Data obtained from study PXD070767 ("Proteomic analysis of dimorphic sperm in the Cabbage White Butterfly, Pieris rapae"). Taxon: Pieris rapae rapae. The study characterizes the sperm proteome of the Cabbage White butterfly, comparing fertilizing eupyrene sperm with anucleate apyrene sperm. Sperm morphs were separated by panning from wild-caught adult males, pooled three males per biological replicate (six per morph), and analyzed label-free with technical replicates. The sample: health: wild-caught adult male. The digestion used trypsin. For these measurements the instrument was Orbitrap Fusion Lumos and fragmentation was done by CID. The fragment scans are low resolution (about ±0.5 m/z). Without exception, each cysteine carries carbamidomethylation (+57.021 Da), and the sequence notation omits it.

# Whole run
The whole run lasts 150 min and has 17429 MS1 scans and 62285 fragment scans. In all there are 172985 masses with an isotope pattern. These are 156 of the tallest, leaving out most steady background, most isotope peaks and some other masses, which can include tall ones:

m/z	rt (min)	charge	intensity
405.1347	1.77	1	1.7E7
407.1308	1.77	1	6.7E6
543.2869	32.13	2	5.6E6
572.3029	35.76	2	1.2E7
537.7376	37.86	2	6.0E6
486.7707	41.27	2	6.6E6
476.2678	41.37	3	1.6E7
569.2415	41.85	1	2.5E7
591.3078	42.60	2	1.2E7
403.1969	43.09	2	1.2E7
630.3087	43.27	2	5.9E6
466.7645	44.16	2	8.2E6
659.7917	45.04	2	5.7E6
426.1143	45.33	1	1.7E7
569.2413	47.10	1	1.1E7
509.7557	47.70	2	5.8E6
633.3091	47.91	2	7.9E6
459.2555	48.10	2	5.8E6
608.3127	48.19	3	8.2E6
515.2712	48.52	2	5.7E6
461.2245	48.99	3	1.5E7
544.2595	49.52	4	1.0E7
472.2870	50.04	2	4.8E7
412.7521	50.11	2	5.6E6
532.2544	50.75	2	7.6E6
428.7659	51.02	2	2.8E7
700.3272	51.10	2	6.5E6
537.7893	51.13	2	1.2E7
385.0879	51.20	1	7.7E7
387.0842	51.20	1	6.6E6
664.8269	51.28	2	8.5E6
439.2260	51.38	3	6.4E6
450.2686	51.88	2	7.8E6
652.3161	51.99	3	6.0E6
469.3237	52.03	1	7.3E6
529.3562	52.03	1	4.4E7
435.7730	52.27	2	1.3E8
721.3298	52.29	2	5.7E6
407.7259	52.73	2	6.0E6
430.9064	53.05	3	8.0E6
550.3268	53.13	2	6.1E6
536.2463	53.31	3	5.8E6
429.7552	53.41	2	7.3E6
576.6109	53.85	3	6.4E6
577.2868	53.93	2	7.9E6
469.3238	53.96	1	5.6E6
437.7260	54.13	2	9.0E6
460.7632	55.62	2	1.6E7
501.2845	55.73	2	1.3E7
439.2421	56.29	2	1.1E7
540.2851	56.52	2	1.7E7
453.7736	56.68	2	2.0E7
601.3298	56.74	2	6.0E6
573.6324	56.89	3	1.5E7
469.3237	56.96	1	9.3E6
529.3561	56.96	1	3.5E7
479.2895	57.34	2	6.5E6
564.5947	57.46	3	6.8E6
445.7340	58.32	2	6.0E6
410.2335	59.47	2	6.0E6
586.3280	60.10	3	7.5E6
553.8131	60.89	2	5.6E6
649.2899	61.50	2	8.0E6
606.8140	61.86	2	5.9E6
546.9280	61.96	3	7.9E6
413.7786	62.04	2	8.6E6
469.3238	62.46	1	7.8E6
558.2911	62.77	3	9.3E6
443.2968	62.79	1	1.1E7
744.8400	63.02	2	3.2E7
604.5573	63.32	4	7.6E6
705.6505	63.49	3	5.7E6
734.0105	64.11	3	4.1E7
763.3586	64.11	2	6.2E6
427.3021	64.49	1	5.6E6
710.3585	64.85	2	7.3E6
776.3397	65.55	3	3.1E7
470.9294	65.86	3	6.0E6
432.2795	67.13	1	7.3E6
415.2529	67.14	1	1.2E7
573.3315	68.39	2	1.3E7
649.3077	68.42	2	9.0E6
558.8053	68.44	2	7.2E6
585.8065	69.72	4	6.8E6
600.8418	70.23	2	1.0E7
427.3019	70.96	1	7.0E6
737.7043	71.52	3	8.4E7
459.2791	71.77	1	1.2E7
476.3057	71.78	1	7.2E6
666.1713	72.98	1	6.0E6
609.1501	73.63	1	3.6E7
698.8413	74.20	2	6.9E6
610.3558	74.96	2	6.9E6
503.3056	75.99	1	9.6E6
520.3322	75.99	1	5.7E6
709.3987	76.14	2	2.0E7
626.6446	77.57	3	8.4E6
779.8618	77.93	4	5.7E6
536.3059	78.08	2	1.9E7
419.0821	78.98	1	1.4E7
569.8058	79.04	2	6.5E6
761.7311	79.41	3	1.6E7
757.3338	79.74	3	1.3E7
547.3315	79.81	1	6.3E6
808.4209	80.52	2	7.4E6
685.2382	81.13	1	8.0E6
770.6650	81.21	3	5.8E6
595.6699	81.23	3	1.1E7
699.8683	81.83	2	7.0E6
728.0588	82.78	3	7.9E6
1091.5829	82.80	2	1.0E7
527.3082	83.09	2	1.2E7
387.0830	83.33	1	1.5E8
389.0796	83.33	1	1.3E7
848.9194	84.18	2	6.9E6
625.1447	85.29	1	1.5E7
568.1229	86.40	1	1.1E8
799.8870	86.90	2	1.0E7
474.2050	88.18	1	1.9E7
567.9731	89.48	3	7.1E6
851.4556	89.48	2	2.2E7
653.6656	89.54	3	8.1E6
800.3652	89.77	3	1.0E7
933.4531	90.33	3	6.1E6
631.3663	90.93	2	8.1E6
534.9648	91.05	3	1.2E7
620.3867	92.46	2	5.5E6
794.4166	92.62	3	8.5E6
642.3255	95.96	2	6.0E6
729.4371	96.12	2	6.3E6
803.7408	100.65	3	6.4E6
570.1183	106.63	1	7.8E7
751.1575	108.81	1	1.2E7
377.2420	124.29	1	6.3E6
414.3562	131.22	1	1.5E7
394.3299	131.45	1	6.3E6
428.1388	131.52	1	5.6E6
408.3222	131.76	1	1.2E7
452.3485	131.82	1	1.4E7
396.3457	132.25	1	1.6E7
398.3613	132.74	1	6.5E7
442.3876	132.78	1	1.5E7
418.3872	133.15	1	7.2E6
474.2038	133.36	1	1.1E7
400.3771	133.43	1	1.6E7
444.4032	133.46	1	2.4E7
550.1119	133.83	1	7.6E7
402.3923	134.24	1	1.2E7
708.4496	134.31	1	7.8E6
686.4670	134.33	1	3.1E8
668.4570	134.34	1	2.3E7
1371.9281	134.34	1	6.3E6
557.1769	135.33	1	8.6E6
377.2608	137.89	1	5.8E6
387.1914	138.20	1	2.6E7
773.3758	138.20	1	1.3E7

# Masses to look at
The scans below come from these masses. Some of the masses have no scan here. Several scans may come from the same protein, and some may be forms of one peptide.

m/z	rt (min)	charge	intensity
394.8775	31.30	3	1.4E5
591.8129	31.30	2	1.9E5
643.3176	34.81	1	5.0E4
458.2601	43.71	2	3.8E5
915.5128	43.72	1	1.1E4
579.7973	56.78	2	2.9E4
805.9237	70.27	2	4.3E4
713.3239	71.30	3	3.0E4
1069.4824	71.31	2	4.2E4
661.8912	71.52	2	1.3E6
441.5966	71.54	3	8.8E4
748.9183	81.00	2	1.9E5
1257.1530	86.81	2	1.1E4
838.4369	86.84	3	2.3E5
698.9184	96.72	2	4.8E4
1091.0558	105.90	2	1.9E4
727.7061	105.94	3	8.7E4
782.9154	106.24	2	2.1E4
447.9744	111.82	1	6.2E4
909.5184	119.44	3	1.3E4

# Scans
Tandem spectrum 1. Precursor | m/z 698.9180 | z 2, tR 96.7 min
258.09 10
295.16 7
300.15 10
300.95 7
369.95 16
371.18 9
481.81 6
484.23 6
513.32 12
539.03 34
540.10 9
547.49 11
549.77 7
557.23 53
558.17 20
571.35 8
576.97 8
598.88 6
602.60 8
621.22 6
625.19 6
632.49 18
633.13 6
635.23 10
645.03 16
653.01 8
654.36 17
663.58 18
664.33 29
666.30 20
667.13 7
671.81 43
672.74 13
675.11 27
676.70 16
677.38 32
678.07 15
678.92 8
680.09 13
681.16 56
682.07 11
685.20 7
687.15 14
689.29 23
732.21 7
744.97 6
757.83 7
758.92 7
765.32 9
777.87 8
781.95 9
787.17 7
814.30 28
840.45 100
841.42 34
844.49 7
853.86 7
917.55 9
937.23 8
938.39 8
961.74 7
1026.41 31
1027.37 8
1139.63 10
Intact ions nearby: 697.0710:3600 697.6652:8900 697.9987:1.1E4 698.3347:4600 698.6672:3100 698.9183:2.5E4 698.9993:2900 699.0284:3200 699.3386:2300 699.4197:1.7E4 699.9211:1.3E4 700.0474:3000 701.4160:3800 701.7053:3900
Top hit: TGVLWPIGIATLR
Confidence: 90%
Protein: CASC1 C-terminal domain-containing protein (PMACD_LOCUS10151, A0A821UB98, Pieris macdunnoughi)
Fragment assignments:
b3	258.09
b5-H2O	539.03
b5-H2O isotope	540.10
b5	557.23
b5 isotope	558.17
b6	654.36
y8	840.45
y8 isotope	841.42
y9	1026.41
y9 isotope	1027.37
y10	1139.63

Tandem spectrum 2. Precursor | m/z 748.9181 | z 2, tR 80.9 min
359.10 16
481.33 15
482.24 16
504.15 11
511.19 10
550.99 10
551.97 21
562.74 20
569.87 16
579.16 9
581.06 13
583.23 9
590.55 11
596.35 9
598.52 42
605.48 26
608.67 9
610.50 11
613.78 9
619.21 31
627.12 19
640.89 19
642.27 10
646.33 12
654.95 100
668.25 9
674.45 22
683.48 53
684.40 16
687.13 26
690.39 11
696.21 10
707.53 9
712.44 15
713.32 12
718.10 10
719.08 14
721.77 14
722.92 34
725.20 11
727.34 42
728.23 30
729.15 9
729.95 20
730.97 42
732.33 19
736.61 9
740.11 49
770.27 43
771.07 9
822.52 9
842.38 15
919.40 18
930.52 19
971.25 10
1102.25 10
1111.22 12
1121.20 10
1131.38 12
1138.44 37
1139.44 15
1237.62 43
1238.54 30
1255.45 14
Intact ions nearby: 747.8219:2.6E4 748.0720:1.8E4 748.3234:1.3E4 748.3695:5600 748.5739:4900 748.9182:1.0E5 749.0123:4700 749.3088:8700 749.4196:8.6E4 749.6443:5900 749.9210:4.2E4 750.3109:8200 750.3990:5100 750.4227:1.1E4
Top hit: IKQGVEDPASIVAGL
Confidence: 99%
Protein: Dihydrolipoyllysine-residue succinyltransferase component of 2-oxoglutarate dehydrogenase complex, mitochondrial (PMACD_LOCUS14708, A0A821XEM8, Pieris macdunnoughi)
Fragment assignments:
y4	359.10
b12 2+	619.21
b13 2+ or b6	654.95
b14 2+ or y14-H2O 2+	683.48
y8	727.34
prec-H2O 2+	740.11
b7	770.27
b7 isotope	771.07
y9	842.38
y10	971.25
b11	1138.44
b11 isotope	1139.44
b12	1237.62
b12 isotope	1238.54
y13	1255.45

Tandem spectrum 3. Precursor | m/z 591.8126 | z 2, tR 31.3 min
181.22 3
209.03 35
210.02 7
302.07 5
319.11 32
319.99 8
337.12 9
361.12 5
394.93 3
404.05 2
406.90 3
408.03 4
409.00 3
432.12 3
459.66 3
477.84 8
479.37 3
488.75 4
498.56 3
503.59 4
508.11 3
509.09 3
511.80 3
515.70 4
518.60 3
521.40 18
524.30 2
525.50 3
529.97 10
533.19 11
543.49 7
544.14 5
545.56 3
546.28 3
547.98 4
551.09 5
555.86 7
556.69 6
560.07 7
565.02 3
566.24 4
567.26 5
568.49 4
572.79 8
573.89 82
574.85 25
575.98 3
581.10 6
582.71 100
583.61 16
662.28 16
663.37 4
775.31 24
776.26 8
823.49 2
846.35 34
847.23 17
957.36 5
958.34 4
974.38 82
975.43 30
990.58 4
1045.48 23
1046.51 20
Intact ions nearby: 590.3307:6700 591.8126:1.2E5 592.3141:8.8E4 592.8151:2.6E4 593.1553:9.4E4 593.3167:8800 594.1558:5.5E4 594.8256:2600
Top hit: HAQAIETASVR
Confidence: 99%
Protein: Dihydrolipoyllysine-residue succinyltransferase component of 2-oxoglutarate dehydrogenase complex, mitochondrial (PMACD_LOCUS14708, A0A821XEM8, Pieris macdunnoughi)
Fragment assignments:
b2	209.03
b3-H2O	319.11
b3	337.12
y3	361.12
b4	408.03
y4	432.12
b5	521.40
y5	533.19
prec-H2O 2+	582.71
y6	662.28
y6 isotope	663.37
y7	775.31
y7 isotope	776.26
y8	846.35
y8 isotope	847.23
y9-NH3	957.36
y9	974.38
y9 isotope	975.43
y10	1045.48

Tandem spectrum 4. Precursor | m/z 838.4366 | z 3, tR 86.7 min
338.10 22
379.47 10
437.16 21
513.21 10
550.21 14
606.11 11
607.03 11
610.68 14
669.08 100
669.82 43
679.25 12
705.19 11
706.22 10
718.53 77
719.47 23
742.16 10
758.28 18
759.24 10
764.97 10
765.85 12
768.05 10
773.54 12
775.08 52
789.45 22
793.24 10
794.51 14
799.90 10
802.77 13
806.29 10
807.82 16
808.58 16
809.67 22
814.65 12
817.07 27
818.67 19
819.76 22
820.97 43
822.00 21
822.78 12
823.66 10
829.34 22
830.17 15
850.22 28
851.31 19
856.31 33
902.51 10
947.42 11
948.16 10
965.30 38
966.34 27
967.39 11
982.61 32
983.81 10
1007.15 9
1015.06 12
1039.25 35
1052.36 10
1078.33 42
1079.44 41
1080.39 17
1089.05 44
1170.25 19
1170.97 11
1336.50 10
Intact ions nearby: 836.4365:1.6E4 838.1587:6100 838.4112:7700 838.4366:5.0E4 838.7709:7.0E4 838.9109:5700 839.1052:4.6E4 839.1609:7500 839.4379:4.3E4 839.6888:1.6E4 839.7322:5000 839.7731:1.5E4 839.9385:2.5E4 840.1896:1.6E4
Top hit: AAASALQDQPVVNAVIDGNEIVYR
Confidence: 99%
Protein: Dihydrolipoyllysine-residue succinyltransferase component of 2-oxoglutarate dehydrogenase complex, mitochondrial (PMACD_LOCUS14708, A0A821XEM8, Pieris macdunnoughi)
Fragment assignments:
y2	338.10
y3	437.16
y4	550.21
b14 2+	669.08
y5	679.25
b15 2+	718.53
b16-H2O 2+	765.85
b16 2+	775.08
y6	793.24
y15 2+	829.34
y7	850.22
y7 isotope	851.31
b9	856.31
y8	965.30
y8 isotope	966.34
b20 2+	982.61
y18 2+	1015.06
b21 2+	1039.25
b11	1052.36
y9	1078.33
b22 2+	1089.05
b23 2+	1170.25
b14	1336.50

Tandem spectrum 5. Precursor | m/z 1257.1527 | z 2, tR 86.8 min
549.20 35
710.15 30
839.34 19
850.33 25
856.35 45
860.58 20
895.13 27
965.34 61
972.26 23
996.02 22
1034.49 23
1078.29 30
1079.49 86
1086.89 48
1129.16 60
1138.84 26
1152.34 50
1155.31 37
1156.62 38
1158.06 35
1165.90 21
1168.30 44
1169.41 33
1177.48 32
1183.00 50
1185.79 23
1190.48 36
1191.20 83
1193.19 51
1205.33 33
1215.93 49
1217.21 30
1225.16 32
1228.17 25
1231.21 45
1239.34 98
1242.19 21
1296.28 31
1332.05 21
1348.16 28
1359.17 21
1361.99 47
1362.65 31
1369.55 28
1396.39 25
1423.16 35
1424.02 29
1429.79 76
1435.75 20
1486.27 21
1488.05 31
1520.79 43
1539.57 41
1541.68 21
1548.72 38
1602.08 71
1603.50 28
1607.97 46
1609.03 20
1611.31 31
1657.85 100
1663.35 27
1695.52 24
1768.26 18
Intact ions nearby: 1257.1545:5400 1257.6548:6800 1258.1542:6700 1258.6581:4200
The same neutral mass as scan 4, at another charge and at about the same time. Recurring here: that scan's b9, y7, y8 and y9.
Top hit: AAASALQDQPVVNAVIDGNEIVYR
Confidence: 90%
Protein: Dihydrolipoyllysine-residue succinyltransferase component of 2-oxoglutarate dehydrogenase complex, mitochondrial (PMACD_LOCUS14708, A0A821XEM8, Pieris macdunnoughi)
Fragment assignments:
b8-H2O	710.15
b9-NH3	839.34
y7	850.33
b9	856.35
y8	965.34
b11-H2O	1034.49
y9	1078.29
y10	1177.48
y12	1362.65
b15	1435.75
b16	1548.72
y15	1657.85

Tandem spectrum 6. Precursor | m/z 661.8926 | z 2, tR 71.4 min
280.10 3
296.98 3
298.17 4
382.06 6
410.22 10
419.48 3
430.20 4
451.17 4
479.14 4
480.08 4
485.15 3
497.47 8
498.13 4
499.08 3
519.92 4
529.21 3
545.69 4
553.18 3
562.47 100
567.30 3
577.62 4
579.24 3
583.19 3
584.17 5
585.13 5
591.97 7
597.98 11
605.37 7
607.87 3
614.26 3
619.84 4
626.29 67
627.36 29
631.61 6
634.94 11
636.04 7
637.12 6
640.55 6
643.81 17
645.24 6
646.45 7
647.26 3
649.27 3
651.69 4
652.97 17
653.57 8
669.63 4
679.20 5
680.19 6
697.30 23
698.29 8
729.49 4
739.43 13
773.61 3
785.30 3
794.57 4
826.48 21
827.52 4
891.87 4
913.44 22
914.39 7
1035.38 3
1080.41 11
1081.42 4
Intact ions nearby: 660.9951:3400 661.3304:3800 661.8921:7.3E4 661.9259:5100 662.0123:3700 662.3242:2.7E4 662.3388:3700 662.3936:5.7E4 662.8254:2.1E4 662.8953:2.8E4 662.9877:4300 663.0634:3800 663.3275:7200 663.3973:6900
Top hit: AGAPISSIPVAAIR
Confidence: 99%
Protein: Dihydrolipoyllysine-residue succinyltransferase component of 2-oxoglutarate dehydrogenase complex, mitochondrial (PMACD_LOCUS14708, A0A821XEM8, Pieris macdunnoughi)
Fragment assignments:
b5	410.22
y4	430.20
b6-H2O	479.14
y5	529.21
y11 2+	562.47
b7	584.17
y12 2+	597.98
y6	626.29
y6 isotope	627.36
prec-H2O 2+	652.97
b8	697.30
b8 isotope	698.29
y7	739.43
y8	826.48
y8 isotope	827.52
y9	913.44
y9 isotope	914.39

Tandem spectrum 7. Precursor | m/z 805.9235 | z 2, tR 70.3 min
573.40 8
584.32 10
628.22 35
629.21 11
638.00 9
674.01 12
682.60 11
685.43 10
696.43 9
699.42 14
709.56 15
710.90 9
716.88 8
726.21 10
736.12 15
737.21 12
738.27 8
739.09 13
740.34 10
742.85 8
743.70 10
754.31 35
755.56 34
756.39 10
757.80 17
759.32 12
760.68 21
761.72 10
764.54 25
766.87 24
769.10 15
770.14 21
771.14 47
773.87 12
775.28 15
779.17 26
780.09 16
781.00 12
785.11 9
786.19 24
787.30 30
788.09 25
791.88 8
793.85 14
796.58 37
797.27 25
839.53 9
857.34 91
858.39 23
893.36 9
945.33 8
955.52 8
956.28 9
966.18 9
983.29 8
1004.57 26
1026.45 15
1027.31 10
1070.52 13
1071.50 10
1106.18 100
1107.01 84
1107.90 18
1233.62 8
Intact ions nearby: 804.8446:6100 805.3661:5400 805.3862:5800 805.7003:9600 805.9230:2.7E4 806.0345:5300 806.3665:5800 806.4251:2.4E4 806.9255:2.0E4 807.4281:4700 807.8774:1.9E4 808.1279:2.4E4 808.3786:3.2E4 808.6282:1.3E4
Top hit: YTLYNVGTAPAVDVK
Confidence: 99%
Protein: Translocon-associated protein subunit beta (PIBRA_LOCUS1538, A0A9P0SWA2, Pieris brassicae)
Fragment assignments:
y6	628.22
y6 isotope	629.21
y13 2+	674.01
y7	699.42
a6	726.21
b6-H2O	736.12
b6	754.31
prec-H2O 2+	796.58
y9	857.34
y9 isotope	858.39
y10	956.28
b9	983.29
y11	1070.52
y11 isotope	1071.50

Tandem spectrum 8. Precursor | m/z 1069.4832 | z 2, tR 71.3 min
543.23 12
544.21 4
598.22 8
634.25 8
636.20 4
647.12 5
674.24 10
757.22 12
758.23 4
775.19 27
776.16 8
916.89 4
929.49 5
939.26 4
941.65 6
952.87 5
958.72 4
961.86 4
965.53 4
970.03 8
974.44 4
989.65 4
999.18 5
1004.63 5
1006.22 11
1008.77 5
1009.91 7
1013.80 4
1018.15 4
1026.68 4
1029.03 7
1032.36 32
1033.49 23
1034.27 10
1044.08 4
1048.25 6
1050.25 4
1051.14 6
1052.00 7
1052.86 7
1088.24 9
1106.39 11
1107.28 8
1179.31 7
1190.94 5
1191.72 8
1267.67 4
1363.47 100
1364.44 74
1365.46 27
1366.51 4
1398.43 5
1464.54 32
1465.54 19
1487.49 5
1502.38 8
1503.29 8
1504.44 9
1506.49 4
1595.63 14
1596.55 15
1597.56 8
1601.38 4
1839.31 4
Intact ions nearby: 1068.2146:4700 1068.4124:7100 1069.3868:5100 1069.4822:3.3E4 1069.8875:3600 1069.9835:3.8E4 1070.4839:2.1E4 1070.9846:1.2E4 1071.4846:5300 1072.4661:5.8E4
Top hit: AEQDVMTPSFPDSVSEGDVK
Confidence: 90%
Protein: Dihydrolipoyllysine-residue succinyltransferase component of 2-oxoglutarate dehydrogenase complex, mitochondrial (PMACD_LOCUS14708, A0A821XEM8, Pieris macdunnoughi)
Fragment assignments:
b5	543.23
b5 isotope	544.21
y6	634.25
b6	674.24
b7-H2O	757.22
b7	775.19
b7 isotope	776.16
y10	1032.36
y10 isotope	1033.49
b10-H2O	1088.24
b10	1106.39
b10 isotope	1107.28
y13	1363.47
y13 isotope	1364.44
y14	1464.54
y14 isotope	1465.54
b14-NH3	1487.49
b14	1504.44
y15	1595.63
y15 isotope	1596.55

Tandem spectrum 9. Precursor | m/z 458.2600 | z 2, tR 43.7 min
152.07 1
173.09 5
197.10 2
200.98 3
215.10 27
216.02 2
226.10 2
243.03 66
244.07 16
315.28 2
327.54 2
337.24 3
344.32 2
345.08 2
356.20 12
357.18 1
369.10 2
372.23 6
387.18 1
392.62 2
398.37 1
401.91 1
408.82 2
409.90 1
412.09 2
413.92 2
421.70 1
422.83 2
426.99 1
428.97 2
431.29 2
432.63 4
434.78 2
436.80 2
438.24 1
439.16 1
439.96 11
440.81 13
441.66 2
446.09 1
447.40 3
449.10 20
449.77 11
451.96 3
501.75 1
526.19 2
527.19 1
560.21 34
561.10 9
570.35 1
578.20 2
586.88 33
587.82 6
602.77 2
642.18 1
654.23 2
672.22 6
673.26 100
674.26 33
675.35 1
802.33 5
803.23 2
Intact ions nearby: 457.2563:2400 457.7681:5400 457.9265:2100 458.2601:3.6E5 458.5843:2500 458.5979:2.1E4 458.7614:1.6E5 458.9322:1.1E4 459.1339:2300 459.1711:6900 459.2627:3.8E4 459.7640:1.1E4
Top hit: LEITSGAPK
Confidence: 99%
Protein: Dihydrolipoyllysine-residue succinyltransferase component of 2-oxoglutarate dehydrogenase complex, mitochondrial (PMACD_LOCUS14708, A0A821XEM8, Pieris macdunnoughi)
Fragment assignments:
a2	215.10
y2-H2O	226.10
b2	243.03
y2	244.07
y7 2+	337.24
b3	356.20
b3 isotope	357.18
y4	372.23
prec-H2O 2+	449.10
y6	560.21
y6 isotope	561.10
b7	672.22
y7	673.26
y7 isotope	674.26
y8	802.33
y8 isotope	803.23

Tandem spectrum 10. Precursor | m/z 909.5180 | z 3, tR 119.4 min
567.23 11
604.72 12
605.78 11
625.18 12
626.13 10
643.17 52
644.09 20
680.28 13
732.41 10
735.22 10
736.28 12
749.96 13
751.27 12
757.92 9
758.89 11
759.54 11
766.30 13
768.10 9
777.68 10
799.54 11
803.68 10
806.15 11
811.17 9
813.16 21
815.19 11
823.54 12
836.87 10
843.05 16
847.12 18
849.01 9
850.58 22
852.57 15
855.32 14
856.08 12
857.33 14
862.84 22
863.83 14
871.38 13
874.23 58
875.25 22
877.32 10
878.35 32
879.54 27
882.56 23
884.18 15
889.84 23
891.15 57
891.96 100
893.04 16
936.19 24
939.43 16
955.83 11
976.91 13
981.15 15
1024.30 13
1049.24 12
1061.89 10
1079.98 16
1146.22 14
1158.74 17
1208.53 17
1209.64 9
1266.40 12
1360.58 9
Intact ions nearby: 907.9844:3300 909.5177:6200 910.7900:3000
Top hit: unassigned

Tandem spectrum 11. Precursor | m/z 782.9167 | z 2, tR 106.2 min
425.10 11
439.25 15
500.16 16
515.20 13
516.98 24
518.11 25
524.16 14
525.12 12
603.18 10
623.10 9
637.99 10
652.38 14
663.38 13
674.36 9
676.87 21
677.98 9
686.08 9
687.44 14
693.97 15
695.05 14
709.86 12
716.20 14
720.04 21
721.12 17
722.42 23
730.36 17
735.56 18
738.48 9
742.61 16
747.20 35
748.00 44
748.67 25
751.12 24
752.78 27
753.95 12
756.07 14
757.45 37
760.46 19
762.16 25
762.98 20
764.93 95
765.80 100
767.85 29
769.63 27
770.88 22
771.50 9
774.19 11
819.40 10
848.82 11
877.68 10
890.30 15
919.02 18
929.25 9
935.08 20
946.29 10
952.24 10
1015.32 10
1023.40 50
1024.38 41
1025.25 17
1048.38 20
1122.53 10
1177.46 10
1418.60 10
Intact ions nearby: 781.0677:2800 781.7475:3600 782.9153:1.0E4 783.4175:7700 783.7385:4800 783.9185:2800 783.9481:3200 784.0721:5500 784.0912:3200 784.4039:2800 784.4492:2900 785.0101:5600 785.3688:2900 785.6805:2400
Top hit: LVETVFDMLQELK
Confidence: 90%
Protein: CASC1 C-terminal domain-containing protein (PMACD_LOCUS10151, A0A821UB98, Pieris macdunnoughi)
Fragment assignments:
b4-H2O	425.10
y4-NH3	500.16
y4	516.98
b5-H2O	524.16
y11 2+	676.87
b8	935.08
y8	1023.40
y8 isotope	1024.38
b9	1048.38
y9	1122.53
b12	1418.60

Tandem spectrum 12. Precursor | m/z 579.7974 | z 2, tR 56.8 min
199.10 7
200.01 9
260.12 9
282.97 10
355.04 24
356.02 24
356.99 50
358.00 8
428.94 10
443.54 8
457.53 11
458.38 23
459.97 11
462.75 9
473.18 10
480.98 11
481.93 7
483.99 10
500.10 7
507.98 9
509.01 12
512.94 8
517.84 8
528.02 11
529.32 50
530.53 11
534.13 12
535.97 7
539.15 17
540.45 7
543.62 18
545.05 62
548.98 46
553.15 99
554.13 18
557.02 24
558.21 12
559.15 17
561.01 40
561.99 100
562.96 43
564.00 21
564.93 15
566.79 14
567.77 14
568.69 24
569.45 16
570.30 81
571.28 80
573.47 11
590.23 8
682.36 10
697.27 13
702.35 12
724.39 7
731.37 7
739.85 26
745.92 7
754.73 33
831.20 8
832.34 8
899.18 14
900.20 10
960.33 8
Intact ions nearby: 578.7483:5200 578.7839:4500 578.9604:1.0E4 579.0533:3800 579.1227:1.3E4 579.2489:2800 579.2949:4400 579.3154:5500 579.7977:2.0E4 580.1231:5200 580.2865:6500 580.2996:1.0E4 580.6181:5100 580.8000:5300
Top hit: TPEEIEAELK
Confidence: 99%
Protein: CASC1 C-terminal domain-containing protein (PMACD_LOCUS10151, A0A821UB98, Pieris macdunnoughi)
Fragment assignments:
b2	199.10
y2	260.12
y8 2+	480.98
y9 2+	529.32
b5	570.30
y6	702.35
y8	960.33

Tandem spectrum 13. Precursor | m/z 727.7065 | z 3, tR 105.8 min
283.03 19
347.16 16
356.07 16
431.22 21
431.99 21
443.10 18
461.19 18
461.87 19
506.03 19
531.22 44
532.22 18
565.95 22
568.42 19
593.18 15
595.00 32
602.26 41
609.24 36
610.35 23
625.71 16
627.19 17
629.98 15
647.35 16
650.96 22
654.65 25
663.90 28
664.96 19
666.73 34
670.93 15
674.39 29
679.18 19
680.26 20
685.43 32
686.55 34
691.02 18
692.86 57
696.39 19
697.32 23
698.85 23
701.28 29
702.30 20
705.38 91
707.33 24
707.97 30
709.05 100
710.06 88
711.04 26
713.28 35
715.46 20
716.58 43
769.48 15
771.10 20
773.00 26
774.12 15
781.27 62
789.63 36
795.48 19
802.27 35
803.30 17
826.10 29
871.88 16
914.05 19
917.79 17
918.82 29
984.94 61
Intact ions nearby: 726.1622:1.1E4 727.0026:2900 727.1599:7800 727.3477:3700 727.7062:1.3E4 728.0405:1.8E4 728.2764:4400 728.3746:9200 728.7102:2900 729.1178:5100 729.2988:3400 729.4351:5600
Top hit: NVQTMTYADIELTVAALAEK
Confidence: 90%
Protein: Dihydrolipoyllysine-residue succinyltransferase component of 2-oxoglutarate dehydrogenase complex, mitochondrial (PMACD_LOCUS14708, A0A821XEM8, Pieris macdunnoughi)
Fragment assignments:
y3	347.16
b4	443.10
y5	531.22
y5 isotope	532.22
y6	602.26
y7	701.28
b14-H2O 2+	781.27
y8	802.27
y8 isotope	803.30
b15 2+	826.10
b17 2+	917.79
y18 2+	984.94

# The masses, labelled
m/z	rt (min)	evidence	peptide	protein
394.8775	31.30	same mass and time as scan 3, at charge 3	HAQAIETASVR	Dihydrolipoyllysine-residue succinyltransferase component of 2-oxoglutarate dehydrogenase complex, mitochondrial (A0A821XEM8)
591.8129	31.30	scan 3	HAQAIETASVR	Dihydrolipoyllysine-residue succinyltransferase component of 2-oxoglutarate dehydrogenase complex, mitochondrial (A0A821XEM8)
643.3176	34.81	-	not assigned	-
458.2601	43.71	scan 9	LEITSGAPK	Dihydrolipoyllysine-residue succinyltransferase component of 2-oxoglutarate dehydrogenase complex, mitochondrial (A0A821XEM8)
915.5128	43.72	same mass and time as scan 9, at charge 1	LEITSGAPK	Dihydrolipoyllysine-residue succinyltransferase component of 2-oxoglutarate dehydrogenase complex, mitochondrial (A0A821XEM8)
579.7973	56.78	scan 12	TPEEIEAELK	CASC1 C-terminal domain-containing protein (A0A821UB98)
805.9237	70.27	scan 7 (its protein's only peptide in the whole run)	YTLYNVGTAPAVDVK	Translocon-associated protein subunit beta (A0A9P0SWA2) (rests on one peptide)
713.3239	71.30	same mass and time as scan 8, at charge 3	AEQDVMTPSFPDSVSEGDVK	Dihydrolipoyllysine-residue succinyltransferase component of 2-oxoglutarate dehydrogenase complex, mitochondrial (A0A821XEM8)
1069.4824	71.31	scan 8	AEQDVMTPSFPDSVSEGDVK	Dihydrolipoyllysine-residue succinyltransferase component of 2-oxoglutarate dehydrogenase complex, mitochondrial (A0A821XEM8)
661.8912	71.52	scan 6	AGAPISSIPVAAIR	Dihydrolipoyllysine-residue succinyltransferase component of 2-oxoglutarate dehydrogenase complex, mitochondrial (A0A821XEM8)
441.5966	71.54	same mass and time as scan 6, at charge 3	AGAPISSIPVAAIR	Dihydrolipoyllysine-residue succinyltransferase component of 2-oxoglutarate dehydrogenase complex, mitochondrial (A0A821XEM8)
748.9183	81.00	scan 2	IKQGVEDPASIVAGL	Dihydrolipoyllysine-residue succinyltransferase component of 2-oxoglutarate dehydrogenase complex, mitochondrial (A0A821XEM8)
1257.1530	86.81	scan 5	AAASALQDQPVVNAVIDGNEIVYR	Dihydrolipoyllysine-residue succinyltransferase component of 2-oxoglutarate dehydrogenase complex, mitochondrial (A0A821XEM8)
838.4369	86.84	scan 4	AAASALQDQPVVNAVIDGNEIVYR	Dihydrolipoyllysine-residue succinyltransferase component of 2-oxoglutarate dehydrogenase complex, mitochondrial (A0A821XEM8)
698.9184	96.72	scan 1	TGVLWPIGIATLR	CASC1 C-terminal domain-containing protein (A0A821UB98)
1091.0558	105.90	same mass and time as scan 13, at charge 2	NVQTMTYADIELTVAALAEK	Dihydrolipoyllysine-residue succinyltransferase component of 2-oxoglutarate dehydrogenase complex, mitochondrial (A0A821XEM8)
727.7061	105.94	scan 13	NVQTMTYADIELTVAALAEK	Dihydrolipoyllysine-residue succinyltransferase component of 2-oxoglutarate dehydrogenase complex, mitochondrial (A0A821XEM8)
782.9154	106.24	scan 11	LVETVFDMLQELK	CASC1 C-terminal domain-containing protein (A0A821UB98)
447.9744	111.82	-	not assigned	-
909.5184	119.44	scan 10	not assigned	-

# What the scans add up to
- Scans 1, 11 and 12: 3 peptides of CASC1 C-terminal domain-containing protein (PMACD_LOCUS10151, A0A821UB98, Pieris macdunnoughi). These scans cover residues 31-40, 99-111 and 314-326 of its 331 residues.
- Scans 2, 3, 4, 5, 6, 8, 9 and 13: 7 peptides of Dihydrolipoyllysine-residue succinyltransferase component of 2-oxoglutarate dehydrogenase complex, mitochondrial (PMACD_LOCUS14708, A0A821XEM8, Pieris macdunnoughi). These scans cover residues 60-79, 134-142, 197-221, 302-325, 347-366 and 452-466 of its 466 residues.